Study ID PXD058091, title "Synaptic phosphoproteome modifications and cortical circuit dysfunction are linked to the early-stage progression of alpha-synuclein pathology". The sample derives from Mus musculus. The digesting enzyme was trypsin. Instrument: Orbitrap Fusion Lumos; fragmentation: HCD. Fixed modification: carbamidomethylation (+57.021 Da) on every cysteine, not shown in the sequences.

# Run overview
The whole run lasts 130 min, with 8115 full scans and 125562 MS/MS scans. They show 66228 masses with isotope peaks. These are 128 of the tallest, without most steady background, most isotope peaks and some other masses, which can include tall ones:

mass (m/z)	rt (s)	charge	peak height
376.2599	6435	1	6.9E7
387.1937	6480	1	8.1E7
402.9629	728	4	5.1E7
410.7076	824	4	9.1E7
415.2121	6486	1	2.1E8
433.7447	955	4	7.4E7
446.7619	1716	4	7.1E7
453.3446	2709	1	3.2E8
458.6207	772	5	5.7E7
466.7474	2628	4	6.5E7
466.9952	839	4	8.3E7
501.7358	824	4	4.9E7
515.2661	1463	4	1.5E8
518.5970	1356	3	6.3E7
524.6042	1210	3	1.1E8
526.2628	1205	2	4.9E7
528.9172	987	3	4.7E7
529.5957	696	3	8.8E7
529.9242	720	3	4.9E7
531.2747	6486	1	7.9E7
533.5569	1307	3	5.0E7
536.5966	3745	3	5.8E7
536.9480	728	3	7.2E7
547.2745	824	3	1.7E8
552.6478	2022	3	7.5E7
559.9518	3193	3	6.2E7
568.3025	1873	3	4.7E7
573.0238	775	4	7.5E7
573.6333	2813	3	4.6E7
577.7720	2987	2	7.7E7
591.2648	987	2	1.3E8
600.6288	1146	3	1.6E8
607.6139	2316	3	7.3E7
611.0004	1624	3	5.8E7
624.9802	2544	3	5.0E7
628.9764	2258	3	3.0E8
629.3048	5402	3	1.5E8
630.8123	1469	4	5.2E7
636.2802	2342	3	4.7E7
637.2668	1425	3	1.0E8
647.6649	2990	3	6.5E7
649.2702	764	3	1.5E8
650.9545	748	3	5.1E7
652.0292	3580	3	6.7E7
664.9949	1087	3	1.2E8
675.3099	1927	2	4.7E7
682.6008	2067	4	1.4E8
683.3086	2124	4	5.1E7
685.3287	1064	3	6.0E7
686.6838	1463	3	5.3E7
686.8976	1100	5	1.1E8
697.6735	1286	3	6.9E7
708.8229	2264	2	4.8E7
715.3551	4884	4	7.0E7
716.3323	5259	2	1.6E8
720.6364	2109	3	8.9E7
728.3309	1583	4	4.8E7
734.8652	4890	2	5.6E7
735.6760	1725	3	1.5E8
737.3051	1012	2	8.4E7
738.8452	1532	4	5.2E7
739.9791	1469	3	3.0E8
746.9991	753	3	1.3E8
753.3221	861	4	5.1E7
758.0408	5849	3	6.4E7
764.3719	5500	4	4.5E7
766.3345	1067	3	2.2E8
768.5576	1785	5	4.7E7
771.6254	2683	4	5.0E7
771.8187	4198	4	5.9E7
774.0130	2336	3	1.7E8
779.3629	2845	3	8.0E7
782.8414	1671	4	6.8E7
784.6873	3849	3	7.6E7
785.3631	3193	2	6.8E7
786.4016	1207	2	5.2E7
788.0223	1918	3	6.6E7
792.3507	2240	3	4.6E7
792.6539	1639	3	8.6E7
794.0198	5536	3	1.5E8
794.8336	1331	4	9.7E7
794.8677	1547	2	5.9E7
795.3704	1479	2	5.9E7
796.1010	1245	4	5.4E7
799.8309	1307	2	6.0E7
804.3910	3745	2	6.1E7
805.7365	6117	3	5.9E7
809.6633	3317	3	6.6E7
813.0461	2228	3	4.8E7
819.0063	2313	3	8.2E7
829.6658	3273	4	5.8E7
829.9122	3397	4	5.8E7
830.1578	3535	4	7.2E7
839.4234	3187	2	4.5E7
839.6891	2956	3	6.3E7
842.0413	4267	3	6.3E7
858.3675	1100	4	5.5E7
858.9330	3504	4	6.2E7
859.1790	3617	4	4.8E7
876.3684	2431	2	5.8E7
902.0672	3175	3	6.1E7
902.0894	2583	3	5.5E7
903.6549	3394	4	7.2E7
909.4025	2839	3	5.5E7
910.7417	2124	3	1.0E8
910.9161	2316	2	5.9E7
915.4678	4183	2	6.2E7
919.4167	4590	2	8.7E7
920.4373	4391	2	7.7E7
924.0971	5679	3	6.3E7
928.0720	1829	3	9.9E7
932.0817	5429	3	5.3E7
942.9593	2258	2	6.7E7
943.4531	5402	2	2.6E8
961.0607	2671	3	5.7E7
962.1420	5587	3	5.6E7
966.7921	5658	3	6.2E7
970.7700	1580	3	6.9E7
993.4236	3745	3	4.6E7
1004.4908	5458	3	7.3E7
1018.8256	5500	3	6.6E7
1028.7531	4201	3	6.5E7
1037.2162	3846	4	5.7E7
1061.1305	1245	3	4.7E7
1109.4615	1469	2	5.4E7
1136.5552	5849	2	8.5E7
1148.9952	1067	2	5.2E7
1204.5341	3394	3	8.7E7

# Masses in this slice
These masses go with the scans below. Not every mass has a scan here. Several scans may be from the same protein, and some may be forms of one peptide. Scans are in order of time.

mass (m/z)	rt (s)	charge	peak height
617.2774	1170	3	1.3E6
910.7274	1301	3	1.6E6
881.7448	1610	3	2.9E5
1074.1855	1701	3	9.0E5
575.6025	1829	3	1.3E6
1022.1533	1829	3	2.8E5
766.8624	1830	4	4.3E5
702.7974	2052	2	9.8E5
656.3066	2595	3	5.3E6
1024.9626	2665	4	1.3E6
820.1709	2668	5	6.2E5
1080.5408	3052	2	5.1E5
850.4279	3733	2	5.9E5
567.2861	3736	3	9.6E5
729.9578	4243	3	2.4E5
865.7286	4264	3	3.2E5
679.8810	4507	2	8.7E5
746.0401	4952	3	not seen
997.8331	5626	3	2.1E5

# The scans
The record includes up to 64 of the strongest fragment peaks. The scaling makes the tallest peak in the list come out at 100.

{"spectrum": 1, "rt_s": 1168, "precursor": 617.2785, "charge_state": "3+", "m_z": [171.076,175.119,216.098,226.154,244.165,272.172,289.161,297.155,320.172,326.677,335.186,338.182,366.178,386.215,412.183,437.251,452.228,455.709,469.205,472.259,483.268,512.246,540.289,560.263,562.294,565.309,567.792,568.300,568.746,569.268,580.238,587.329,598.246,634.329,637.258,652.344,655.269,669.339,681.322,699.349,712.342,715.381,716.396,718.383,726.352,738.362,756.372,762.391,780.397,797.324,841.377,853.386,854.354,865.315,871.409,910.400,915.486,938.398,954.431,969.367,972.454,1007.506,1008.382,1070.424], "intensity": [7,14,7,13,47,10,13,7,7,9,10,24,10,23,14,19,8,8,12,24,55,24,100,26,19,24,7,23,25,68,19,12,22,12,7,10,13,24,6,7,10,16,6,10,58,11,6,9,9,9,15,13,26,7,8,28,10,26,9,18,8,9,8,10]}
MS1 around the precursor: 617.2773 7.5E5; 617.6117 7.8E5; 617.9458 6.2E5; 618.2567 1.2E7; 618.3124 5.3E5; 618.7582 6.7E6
Leading candidate: LSHVQSQTN(deam)GGT(ph)SPMPK
Conf.: 90%
Source protein: Leucine-rich repeat and fibronectin type-III domain-containing protein 4 (Lrfn4, Q80XU8)
Marked peaks: 226.154 is y2-H2O, 244.165 is y2, 320.172 is b3-H2O, 326.677 is b6^2, 338.182 is b3, 437.251 is b4, 452.228 is internal SHVQ, 472.259 is y4, 565.309 is b5, 634.329 is b6-H2O, 637.258 is b12-H2O^2, 652.344 is b6, 699.349 is y7-H3PO4, 756.372 is y8-H3PO4, 762.391 is b7-H2O, 780.397 is b7, 797.324 is y7, 854.354 is y8, 871.409 is y9-H3PO4, 969.367 is y9, 972.454 is y10-H3PO4, 1070.424 is y10

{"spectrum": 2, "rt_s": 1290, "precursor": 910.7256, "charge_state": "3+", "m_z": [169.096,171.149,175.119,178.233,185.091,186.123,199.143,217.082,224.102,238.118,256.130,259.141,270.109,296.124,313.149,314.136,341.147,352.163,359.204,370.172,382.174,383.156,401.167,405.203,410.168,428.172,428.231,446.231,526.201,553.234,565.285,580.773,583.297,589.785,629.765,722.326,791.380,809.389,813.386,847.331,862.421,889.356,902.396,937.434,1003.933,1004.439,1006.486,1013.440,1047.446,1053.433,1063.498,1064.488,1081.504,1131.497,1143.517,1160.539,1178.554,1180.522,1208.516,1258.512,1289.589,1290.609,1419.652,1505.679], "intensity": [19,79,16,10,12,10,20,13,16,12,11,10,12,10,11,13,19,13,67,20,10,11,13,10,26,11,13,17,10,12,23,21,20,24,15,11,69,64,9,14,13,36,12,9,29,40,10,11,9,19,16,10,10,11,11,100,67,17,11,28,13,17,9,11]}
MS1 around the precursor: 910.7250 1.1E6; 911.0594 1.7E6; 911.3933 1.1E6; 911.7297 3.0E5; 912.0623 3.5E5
Leading candidate: VVNGPASPSESTSEEPGSQPEHS(ph)PSR picked at isotope +1
Conf.: 95%
Source protein: Kinase non-catalytic C-lobe domain-containing protein 1 (Kndc1, Q0KK55)
Marked peaks: 169.096 is internal PA, 171.149 is a2, 175.119 is y1, 185.091 is internal SP, 199.143 is b2, 217.082 is internal SE, 238.118 is internal PAS-H2O, 256.130 is internal PAS, 296.124 is internal PSE-H2O, 313.149 is internal SQP, 314.136 is internal PSE, 359.204 is y3, 370.172 is internal PGSQ, 401.167 is internal SPSE, 526.201 is y4, 565.285 is y5-H3PO4, 580.773 is y11-H3PO4^2, 629.765 is y11^2, 791.380 is y7-H3PO4, 889.356 is y7, 1003.933 is y19-H3PO4^2, 1004.439 is y19-H3PO4^2+i, 1047.446 is y20-H3PO4^2, 1063.498 is y10-H3PO4, 1131.497 is y22-H3PO4^2, 1160.539 is y11-H3PO4, 1258.512 is y11, 1289.589 is y12-H3PO4

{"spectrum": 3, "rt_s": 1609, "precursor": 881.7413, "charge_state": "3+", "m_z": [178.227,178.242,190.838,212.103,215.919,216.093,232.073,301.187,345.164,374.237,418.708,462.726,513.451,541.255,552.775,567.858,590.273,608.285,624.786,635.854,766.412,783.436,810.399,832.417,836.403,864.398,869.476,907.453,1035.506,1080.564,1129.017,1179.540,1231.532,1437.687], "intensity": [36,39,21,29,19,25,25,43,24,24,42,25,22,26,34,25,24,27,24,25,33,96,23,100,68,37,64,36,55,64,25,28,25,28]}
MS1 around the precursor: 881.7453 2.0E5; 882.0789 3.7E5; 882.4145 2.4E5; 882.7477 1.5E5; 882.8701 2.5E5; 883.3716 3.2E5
Leading candidate: REHANIDAQSGSQAPNPSTTIS(ph)PGK
Conf.: 65%
Runners-up: REHANIDAQSGSQAPNPS(ph)TTISPGK - 10%; REHANIDAQSGSQAPNPSTT(ph)ISPGK - 5%; REHANIDAQSGSQAPNPST(ph)TISPGK - 5%
Source protein: NAD-dependent protein deacetylase sirtuin-2 (Sirt2, Q8VDQ8)
Marked peaks for the first candidate: 212.103 is internal PN, 301.187 is y3, 418.708 is b7^2, 541.255 is y10^2, 590.273 is b11^2, 608.285 is b5, 624.786 is b12-H2O^2, 836.403 is b7, 869.476 is y9-H3PO4, 907.453 is b8, 1035.506 is b9, 1080.564 is y11-H3PO4, 1179.540 is b11

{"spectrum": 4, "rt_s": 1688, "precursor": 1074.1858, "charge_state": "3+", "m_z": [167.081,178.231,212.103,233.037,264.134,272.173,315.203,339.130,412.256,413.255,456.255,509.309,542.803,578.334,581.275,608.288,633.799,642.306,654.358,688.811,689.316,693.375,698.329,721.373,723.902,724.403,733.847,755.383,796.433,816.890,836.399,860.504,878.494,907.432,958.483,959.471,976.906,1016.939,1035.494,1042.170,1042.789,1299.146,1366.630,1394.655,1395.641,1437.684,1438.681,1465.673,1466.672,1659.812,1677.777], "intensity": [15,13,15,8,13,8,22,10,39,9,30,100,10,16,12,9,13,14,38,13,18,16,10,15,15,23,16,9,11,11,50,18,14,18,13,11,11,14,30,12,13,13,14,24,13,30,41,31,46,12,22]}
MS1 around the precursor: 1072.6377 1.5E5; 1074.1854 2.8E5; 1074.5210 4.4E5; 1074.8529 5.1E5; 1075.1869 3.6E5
Leading candidate: REHANIDAQSGSQAPNPSTTISPGKS(ph)PPPAK
Conf.: 80%
Runners-up: REHANIDAQSGSQAPNPSTTIS(ph)PGKSPPPAK - 5%
Source protein: NAD-dependent protein deacetylase sirtuin-2 (Sirt2, Q8VDQ8)
Marked peaks for the first candidate: 212.103 is internal PN, 315.203 is y3, 412.256 is y4, 509.309 is y5, 578.334 is y6-H3PO4, 581.275 is b11-H2O^2, 608.288 is b5, 633.799 is b12^2, 688.811 is b13-H2O^2, 689.316 is b13-NH3^2, 693.375 is a6, 721.373 is b6, 723.902 is y15-H3PO4^2, 724.403 is y15-H3PO4^2+i, 836.399 is b7, 860.504 is y9-H3PO4, 907.432 is b8, 958.483 is y9, 1035.494 is b9, 1394.655 is b13, 1437.684 is a14, 1438.681 is a14+i, 1465.673 is b14, 1466.672 is b14+i

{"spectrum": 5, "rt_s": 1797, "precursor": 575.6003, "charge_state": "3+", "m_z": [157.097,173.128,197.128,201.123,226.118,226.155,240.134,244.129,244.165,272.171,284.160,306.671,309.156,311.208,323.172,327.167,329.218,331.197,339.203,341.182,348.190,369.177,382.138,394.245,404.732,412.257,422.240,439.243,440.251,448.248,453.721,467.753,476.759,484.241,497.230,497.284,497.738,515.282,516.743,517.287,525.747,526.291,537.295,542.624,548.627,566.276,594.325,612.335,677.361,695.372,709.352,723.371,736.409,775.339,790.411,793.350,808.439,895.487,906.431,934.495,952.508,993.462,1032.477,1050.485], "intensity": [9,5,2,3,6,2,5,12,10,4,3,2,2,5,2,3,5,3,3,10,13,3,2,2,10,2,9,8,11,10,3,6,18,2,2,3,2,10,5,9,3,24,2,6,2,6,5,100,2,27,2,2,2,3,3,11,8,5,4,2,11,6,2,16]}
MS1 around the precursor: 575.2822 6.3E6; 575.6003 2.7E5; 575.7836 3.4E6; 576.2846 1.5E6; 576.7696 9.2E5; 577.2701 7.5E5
Leading candidate: APGNGDGGSTSETPQPPR
Conf.: 90%
Source protein: Mortality factor 4-like protein 1 (Morf4l1, Q3UBK1)
Marked peaks: 226.118 is b3, 272.171 is y2, 348.190 is y6^2, 497.284 is y4, 497.738 is y9-H2O^2, 594.325 is y5, 677.361 is y6-H2O, 695.372 is y6

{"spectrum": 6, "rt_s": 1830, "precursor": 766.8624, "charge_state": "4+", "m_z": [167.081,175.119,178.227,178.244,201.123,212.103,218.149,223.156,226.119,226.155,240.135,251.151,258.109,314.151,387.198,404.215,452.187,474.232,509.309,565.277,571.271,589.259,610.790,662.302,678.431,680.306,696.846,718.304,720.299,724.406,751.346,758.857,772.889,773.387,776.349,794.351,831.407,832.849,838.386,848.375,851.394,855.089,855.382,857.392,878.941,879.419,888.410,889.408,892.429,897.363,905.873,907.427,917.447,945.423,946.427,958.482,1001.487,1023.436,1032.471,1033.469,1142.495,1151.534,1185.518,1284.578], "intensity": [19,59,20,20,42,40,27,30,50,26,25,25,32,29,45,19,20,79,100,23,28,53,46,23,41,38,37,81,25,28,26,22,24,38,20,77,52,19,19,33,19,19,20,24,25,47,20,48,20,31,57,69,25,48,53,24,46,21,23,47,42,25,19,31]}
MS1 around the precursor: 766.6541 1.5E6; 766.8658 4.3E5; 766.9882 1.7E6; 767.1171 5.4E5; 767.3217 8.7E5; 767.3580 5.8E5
Leading candidate: EHANIDAQSGSQAPNPSTTISPGKS(ph)PPPAK
Conf.: 15%
Runners-up: EHANIDAQSGSQAPNPSTTIS(ph)PGKSPPPAK - 15%; EHANIDAQSGSQAPNPS(ph)TTISPGKSPPPAK - 5%; anything else - 65%
Source protein: NAD-dependent protein deacetylase sirtuin-2 (Sirt2, Q8VDQ8), if the peptide is right
Marked peaks for the first candidate: 201.123 is y2-NH3, 218.149 is y2, 452.187 is b4, 509.309 is y5, 565.277 is b5, 662.302 is b6-H2O, 680.306 is b6, 751.346 is b7, 772.889 is y15^2, 773.387 is y15^2+i, 945.423 is b19-NH3^2, 958.482 is y9, 1023.436 is b10

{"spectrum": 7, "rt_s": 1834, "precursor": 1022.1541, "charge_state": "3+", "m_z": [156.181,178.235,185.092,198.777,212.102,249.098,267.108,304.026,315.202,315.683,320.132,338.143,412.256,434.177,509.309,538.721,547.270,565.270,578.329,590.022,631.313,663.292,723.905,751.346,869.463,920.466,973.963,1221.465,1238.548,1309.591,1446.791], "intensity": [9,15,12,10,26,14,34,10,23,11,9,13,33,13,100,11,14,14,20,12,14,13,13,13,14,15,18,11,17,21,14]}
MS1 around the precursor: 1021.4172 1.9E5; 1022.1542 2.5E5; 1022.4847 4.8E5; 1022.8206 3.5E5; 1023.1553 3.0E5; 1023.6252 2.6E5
Leading candidate: EHANIDAQSGSQAPNPSTTISPGKS(ph)PPPAK
Conf.: 65%
Runners-up: EHANIDAQSGSQAPNPSTTIS(ph)PGKSPPPAK - 15%; anything else - 20%
Source protein: NAD-dependent protein deacetylase sirtuin-2 (Sirt2, Q8VDQ8), if the peptide is right
Marked peaks for the first candidate: 185.092 is internal PS, 212.102 is internal PN, 249.098 is b2-H2O, 267.108 is b2, 315.202 is y3, 320.132 is b3-H2O, 338.143 is b3, 412.256 is y4, 434.177 is b4-H2O, 509.309 is y5, 547.270 is b5-H2O, 565.270 is b5, 578.329 is y6-H3PO4, 723.905 is y15-H3PO4^2, 751.346 is b7, 1238.548 is b12, 1309.591 is b13, 1446.791 is y15-H3PO4

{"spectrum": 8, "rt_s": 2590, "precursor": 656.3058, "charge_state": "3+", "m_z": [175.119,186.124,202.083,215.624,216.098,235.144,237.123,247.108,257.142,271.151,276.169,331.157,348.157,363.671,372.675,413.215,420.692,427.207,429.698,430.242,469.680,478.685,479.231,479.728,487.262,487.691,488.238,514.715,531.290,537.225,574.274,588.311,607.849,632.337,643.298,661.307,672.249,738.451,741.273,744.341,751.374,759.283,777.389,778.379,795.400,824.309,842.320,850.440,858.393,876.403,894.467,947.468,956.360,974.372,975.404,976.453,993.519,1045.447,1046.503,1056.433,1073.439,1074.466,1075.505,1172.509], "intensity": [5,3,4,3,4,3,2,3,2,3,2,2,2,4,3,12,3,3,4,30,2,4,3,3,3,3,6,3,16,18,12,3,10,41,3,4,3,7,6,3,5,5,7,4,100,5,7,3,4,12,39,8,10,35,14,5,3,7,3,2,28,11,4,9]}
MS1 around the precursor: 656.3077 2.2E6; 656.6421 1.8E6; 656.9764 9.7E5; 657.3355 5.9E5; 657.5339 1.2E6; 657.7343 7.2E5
Leading candidate: NRS(ph)SFSTNVVYTTPGTR
Conf.: 55%
Runners-up: NRSS(ph)FSTNVVYTTPGTR - 40%
Source protein: Adenylate cyclase type 1 (Adcy1, O88444)
Marked peaks for the first candidate: 175.119 is y1, 215.624 is y4^2, 216.098 is internal TN, 257.142 is y5-H2O^2, 271.151 is b2, 276.169 is y2, 331.157 is b6-H3PO4^2, 413.215 is y4-NH3, 427.207 is b4-H3PO4, 430.242 is y4, 478.685 is b8-H2O^2, 487.691 is b8^2, 488.238 is b9-H3PO4^2, 531.290 is y5, 537.225 is b9^2, 574.274 is b5-H3PO4, 632.337 is y6, 661.307 is b6-H3PO4, 672.249 is b5, 741.273 is b6-H2O, 759.283 is b6, 777.389 is y7-H2O, 778.379 is y7-NH3, 795.400 is y7, 842.320 is b7-H2O, 876.403 is b8-H3PO4, 894.467 is y8, 956.360 is b8-H2O, 974.372 is b8, 1045.447 is a9, 1073.439 is b9, 1172.509 is b10

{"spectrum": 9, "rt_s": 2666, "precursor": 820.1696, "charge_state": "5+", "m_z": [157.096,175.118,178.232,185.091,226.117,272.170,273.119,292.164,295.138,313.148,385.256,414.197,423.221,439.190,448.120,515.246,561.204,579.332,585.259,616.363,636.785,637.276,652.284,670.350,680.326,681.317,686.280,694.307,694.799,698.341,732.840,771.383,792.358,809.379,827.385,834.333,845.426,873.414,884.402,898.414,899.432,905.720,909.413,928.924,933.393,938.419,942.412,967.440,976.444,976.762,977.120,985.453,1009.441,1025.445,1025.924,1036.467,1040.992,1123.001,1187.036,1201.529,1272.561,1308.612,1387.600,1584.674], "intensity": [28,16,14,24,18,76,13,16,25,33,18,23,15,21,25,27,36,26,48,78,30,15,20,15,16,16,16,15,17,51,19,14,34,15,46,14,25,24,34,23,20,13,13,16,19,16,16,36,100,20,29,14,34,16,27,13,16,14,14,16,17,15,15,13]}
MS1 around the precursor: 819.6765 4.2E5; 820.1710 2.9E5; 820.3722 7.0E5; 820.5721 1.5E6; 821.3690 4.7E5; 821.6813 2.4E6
Leading candidate: SPGASGQLEASSPSQGSVEYKPSPSPVDAGDS(ph)DHEGHIPR
Conf.: 98%
Source protein: Kinase non-catalytic C-lobe domain-containing protein 1 (Kndc1, Q0KK55)
Marked peaks: 157.096 is a2, 175.118 is y1, 185.091 is b2, 226.117 is internal PGA, 272.170 is y2, 273.119 is internal SGQ, 292.164 is internal YK, 295.138 is b4-H2O, 313.148 is b4, 385.256 is y3, 423.221 is y7^2, 439.190 is b6-H2O, 515.246 is y9-H3PO4^2, 579.332 is y5, 585.259 is b7, 636.785 is y12-H3PO4^2, 670.350 is a8, 680.326 is b8-H2O, 681.317 is b8-NH3, 694.307 is y13-H3PO4^2, 698.341 is b8, 792.358 is y15-H3PO4^2, 809.379 is b9-H2O, 827.385 is b9, 845.426 is y7, 884.402 is y17-H3PO4^2, 898.414 is b10, 933.393 is y17^2, 967.440 is b11-H2O, 976.444 is y19-H3PO4^2, 976.762 is y27^3, 985.453 is b11, 1025.445 is y19^2, 1201.529 is y11-H3PO4, 1272.561 is y12-H3PO4, 1387.600 is y13-H3PO4

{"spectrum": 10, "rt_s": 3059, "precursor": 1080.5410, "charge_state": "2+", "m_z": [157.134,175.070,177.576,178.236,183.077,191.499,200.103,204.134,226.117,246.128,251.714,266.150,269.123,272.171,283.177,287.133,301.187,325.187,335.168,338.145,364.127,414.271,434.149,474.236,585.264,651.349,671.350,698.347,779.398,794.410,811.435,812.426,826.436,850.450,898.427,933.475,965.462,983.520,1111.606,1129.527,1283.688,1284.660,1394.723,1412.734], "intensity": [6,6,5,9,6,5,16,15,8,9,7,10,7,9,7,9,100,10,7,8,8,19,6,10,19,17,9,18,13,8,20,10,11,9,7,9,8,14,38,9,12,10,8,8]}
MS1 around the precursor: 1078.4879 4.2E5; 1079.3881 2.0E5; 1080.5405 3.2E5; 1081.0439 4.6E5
Leading candidate: AQSVS(ph)PVQATPSGGSAQLLPGK
Conf.: 90%
Source protein: Protein capicua homolog (Cic, Q924A2)
Marked peaks: 183.077 is b2-NH3, 200.103 is b2, 204.134 is y2, 269.123 is b3-H2O, 283.177 is y3-H2O, 287.133 is b3, 301.187 is y3, 325.187 is internal PVQ, 364.127 is internal VS(ph)P, 414.271 is y4, 651.349 is b7-H3PO4, 779.398 is b8-H3PO4, 1111.606 is y12, 1283.688 is y14, 1394.723 is y15-NH3

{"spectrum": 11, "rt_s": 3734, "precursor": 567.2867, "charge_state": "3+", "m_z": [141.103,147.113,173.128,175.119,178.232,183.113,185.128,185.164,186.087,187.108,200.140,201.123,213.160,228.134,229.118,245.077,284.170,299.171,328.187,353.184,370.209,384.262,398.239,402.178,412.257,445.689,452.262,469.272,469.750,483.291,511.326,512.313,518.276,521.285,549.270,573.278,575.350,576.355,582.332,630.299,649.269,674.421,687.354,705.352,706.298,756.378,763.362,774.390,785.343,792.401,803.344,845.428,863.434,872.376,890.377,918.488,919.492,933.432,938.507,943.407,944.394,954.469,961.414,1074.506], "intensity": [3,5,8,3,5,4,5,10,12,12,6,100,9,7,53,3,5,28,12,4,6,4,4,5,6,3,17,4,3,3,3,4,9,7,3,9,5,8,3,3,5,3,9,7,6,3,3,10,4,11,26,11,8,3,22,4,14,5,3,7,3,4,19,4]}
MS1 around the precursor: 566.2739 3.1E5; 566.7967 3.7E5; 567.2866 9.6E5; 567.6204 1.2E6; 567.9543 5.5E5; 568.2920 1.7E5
Leading candidate: DLVLANLASPSS(ph)PAHK
Conf.: 95%
Source protein: Telomeric repeat-binding factor 2 (Terf2, O35144)
Marked peaks: 147.113 is y1, 185.128 is internal LA, 185.164 is internal LV-CO, 186.087 is internal AN, 200.140 is internal NL-CO, 201.123 is a2, 213.160 is internal LV, 228.134 is internal NL, 229.118 is b2, 284.170 is y2, 299.171 is internal LAN, 328.187 is b3, 353.184 is y7-H3PO4^2, 370.209 is internal ANLA, 398.239 is internal VLAN, 402.178 is y7^2, 412.257 is internal LANL, 445.689 is y8^2, 452.262 is y4, 512.313 is b5, 521.285 is y5-H3PO4, 630.299 is y12^2, 706.298 is y6, 785.343 is y7-H2O, 792.401 is y8-H3PO4, 803.344 is y7, 863.434 is y9-H3PO4, 872.376 is y8-H2O, 890.377 is y8, 943.407 is y9-H2O, 944.394 is y9-NH3, 961.414 is y9, 1074.506 is y10

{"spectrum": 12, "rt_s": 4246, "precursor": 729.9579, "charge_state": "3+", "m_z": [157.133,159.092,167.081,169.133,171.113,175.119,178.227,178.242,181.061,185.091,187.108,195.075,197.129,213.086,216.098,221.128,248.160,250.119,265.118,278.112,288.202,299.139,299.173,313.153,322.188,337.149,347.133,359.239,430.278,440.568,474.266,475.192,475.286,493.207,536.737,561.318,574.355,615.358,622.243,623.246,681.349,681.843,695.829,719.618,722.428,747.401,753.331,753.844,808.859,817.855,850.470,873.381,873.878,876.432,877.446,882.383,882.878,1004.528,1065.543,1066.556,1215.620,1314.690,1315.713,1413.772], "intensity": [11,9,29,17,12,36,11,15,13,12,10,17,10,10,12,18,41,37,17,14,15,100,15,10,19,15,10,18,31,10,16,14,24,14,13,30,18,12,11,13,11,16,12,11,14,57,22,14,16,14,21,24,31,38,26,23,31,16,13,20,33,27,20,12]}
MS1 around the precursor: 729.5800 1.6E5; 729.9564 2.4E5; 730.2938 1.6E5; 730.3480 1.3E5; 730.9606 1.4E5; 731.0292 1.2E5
Leading candidate: YYEEDS(ph)DSDKEWMAALR
Conf.: 60%
Runners-up: YYEEDSDS(ph)DKEWMAALR - 35%
Source protein: E3 ubiquitin-protein ligase Praja-1 (Pja1, O55176)
Marked peaks for the first candidate: 159.092 is immonium W, 175.119 is y1, 288.202 is y2, 299.139 is a2, 359.239 is y3, 430.278 is y4, 561.318 is y5, 695.829 is y12-H3PO4^2, 747.401 is y6, 753.331 is y13-H3PO4^2, 817.855 is y14-H3PO4^2, 876.432 is y7, 882.383 is y15-H3PO4^2, 882.878 is y15-H3PO4^2+i, 1004.528 is y8

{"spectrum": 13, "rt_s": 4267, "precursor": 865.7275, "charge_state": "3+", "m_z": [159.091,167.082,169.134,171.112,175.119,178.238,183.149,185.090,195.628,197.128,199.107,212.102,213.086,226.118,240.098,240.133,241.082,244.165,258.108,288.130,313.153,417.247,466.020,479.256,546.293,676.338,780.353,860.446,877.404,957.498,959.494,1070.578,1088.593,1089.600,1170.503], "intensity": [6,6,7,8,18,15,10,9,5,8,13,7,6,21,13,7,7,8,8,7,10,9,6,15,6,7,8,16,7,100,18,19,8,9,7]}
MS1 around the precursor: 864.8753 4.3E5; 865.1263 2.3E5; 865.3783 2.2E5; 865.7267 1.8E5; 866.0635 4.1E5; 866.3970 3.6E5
Leading candidate: EQPQSSSGES(ph)WELLPGKEELER
Conf.: 25%
Runners-up: EQPQSS(ph)SGESWELLPGKEELER - 25%; EQPQS(ph)SSGESWELLPGKEELER - 20%; EQPQSSS(ph)GESWELLPGKEELER - 20%
Source protein: E3 ubiquitin-protein ligase Praja-1 (Pja1, O55176)
Marked peaks for the first candidate: 159.091 is immonium W, 175.119 is y1, 226.118 is internal QP, 240.098 is b2-H2O, 241.082 is b2-NH3, 258.108 is b2, 313.153 is internal PQS, 417.247 is y3, 479.256 is y8^2, 546.293 is y4, 860.446 is y7, 957.498 is y8, 1070.578 is y9

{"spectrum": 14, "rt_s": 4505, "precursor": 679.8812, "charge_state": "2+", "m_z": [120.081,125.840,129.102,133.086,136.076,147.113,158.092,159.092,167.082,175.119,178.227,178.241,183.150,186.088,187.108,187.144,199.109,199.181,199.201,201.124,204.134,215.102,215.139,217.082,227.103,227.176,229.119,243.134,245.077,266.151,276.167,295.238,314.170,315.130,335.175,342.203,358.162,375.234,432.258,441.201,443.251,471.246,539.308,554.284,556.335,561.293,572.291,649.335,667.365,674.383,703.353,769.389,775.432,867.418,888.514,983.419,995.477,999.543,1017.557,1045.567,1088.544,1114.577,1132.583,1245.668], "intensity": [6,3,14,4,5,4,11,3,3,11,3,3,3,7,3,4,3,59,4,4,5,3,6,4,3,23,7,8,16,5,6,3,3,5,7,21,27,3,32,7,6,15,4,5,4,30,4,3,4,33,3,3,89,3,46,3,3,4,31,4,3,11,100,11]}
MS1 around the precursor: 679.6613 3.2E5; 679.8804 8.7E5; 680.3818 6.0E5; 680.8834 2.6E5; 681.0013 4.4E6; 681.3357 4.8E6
Leading candidate: LLDELTLEGVTR
Conf.: 99%
Source protein: NAD-dependent protein deacetylase sirtuin-2 (Sirt2, Q8VDQ8)
Marked peaks: 158.092 is y1-NH3, 175.119 is y1, 187.144 is internal LT-CO, 199.181 is a2, 201.124 is internal VT, 215.139 is internal LT, 217.082 is internal DE-CO, 227.176 is b2, 229.119 is internal LD, 243.134 is internal EL, 245.077 is internal DE, 276.167 is y2, 342.203 is b3, 358.162 is internal LDE, 375.234 is y3, 432.258 is y4, 443.251 is a4, 471.246 is b4, 561.293 is y5, 667.365 is b6-H2O, 674.383 is y6, 775.432 is y7, 888.514 is y8, 999.543 is y9-H2O, 1017.557 is y9, 1114.577 is y10-H2O, 1132.583 is y10, 1245.668 is y11

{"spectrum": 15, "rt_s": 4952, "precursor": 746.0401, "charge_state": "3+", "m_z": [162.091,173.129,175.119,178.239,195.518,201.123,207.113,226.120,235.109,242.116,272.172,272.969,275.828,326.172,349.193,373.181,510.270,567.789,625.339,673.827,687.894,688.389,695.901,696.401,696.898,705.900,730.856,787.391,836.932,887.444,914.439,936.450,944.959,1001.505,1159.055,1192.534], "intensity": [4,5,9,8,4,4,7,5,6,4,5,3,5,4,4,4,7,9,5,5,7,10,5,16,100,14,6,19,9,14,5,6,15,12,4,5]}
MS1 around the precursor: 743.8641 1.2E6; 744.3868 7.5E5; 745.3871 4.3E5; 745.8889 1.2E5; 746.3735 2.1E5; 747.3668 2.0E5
Leading candidate: FSLDTVINPDDRVFEQGGAR
Conf.: 99%
Source protein: Iron-sulfur cluster assembly 2 homolog, mitochondrial (Isca2, Q9DCB8)
Marked peaks: 175.119 is y1, 207.113 is a2, 235.109 is b2, 510.270 is y9^2, 567.789 is y10^2, 673.827 is y12^2, 730.856 is y13^2, 787.391 is y14^2, 836.932 is y15^2, 887.444 is y16^2, 936.450 is y17-NH3^2, 944.959 is y17^2, 1001.505 is y18^2

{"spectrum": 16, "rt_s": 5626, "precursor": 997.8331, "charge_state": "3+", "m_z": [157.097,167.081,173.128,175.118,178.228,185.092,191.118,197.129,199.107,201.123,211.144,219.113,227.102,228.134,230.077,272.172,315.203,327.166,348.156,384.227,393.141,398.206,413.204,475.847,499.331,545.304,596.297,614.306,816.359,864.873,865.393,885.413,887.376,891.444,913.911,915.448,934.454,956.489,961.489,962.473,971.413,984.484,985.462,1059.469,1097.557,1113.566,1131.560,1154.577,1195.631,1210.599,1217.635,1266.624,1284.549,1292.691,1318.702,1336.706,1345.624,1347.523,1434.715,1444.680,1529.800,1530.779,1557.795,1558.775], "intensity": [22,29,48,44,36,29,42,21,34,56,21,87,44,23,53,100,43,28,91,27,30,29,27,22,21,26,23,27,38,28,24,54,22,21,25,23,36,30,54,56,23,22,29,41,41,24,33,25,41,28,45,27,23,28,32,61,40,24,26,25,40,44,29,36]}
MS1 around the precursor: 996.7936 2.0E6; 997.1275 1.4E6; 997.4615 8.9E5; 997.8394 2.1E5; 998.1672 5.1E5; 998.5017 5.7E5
Leading candidate: FAELPEFRPEEVLPSPTLQS(ph)LATSPR
Conf.: 35%
Runners-up: FAELPEFRPEEVLPSPTLQSLATS(ph)PR - 30%; FAELPEFRPEEVLPSPT(ph)LQSLATSPR - 10%; FAELPEFRPEEVLPS(ph)PTLQSLATSPR - 10%; anything else - 15%
Source protein: Protein capicua homolog (Cic, Q924A2)
Marked peaks for the first candidate: 175.118 is y1, 191.118 is a2, 219.113 is b2, 272.172 is y2, 348.156 is b3, 961.489 is b17-H2O^2, 1217.635 is b22-H3PO4^2, 1266.624 is b22^2, 1529.800 is a13, 1557.795 is b13

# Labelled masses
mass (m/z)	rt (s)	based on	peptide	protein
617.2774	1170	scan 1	LSHVQSQTN(deam)GGT(ph)SPMPK	Lrfn4
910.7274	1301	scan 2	VVNGPASPSESTSEEPGSQPEHS(ph)PSR picked at isotope +1	Kndc1
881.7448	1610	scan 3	REHANIDAQSGSQAPNPSTTIS(ph)PGK (site uncertain)	Sirt2
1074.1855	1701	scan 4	REHANIDAQSGSQAPNPSTTISPGKS(ph)PPPAK (site uncertain)	Sirt2
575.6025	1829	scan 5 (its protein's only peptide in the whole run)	APGNGDGGSTSETPQPPR	Morf4l1 (rests on one peptide)
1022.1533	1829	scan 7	EHANIDAQSGSQAPNPSTTISPGKS(ph)PPPAK (uncertain)	Sirt2, if the peptide is right
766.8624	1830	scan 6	EHANIDAQSGSQAPNPSTTISPGKS(ph)PPPAK (only a guess)	Sirt2, if the peptide is right
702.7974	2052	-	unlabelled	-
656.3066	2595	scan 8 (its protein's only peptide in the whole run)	NRS(ph)SFSTNVVYTTPGTR (site uncertain)	Adcy1 (rests on one peptide)
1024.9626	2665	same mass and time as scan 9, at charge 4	SPGASGQLEASSPSQGSVEYKPSPSPVDAGDS(ph)DHEGHIPR	Kndc1
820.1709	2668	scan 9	SPGASGQLEASSPSQGSVEYKPSPSPVDAGDS(ph)DHEGHIPR	Kndc1
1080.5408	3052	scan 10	AQSVS(ph)PVQATPSGGSAQLLPGK	Cic
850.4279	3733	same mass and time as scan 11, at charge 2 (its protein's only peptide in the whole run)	DLVLANLASPSS(ph)PAHK	Terf2 (rests on one peptide)
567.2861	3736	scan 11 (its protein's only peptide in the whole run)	DLVLANLASPSS(ph)PAHK	Terf2 (rests on one peptide)
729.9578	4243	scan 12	YYEEDS(ph)DSDKEWMAALR (site uncertain)	Pja1
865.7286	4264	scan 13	EQPQSSSGES(ph)WELLPGKEELER (site uncertain)	Pja1
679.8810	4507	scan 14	LLDELTLEGVTR	Sirt2
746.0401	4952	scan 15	FSLDTVINPDDRVFEQGGAR	Isca2
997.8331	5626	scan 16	FAELPEFRPEEVLPSPTLQS(ph)LATSPR (site uncertain)	Cic

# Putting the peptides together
- Scans 2 and 9: 2 peptides of Kinase non-catalytic C-lobe domain-containing protein 1 (Kndc1, Q0KK55). These scans cover residues 396-435 and 945-970 of its 1742 residues.
- Scans 3, 4 and 14: 3 peptides of NAD-dependent protein deacetylase sirtuin-2 (Sirt2, Q8VDQ8). These scans cover residues 58-69 and 347-377 of its 389 residues. Scans 6 and 7 may belong here too.
- Scans 10 and 16: 2 peptides of Protein capicua homolog (Cic, Q924A2). These scans cover residues 1805-1826 and 2261-2286 of its 2510 residues.
- Scans 12 and 13: 2 peptides of E3 ubiquitin-protein ligase Praja-1 (Pja1, O55176). These scans cover residues 312-328 and 335-356 of its 578 residues.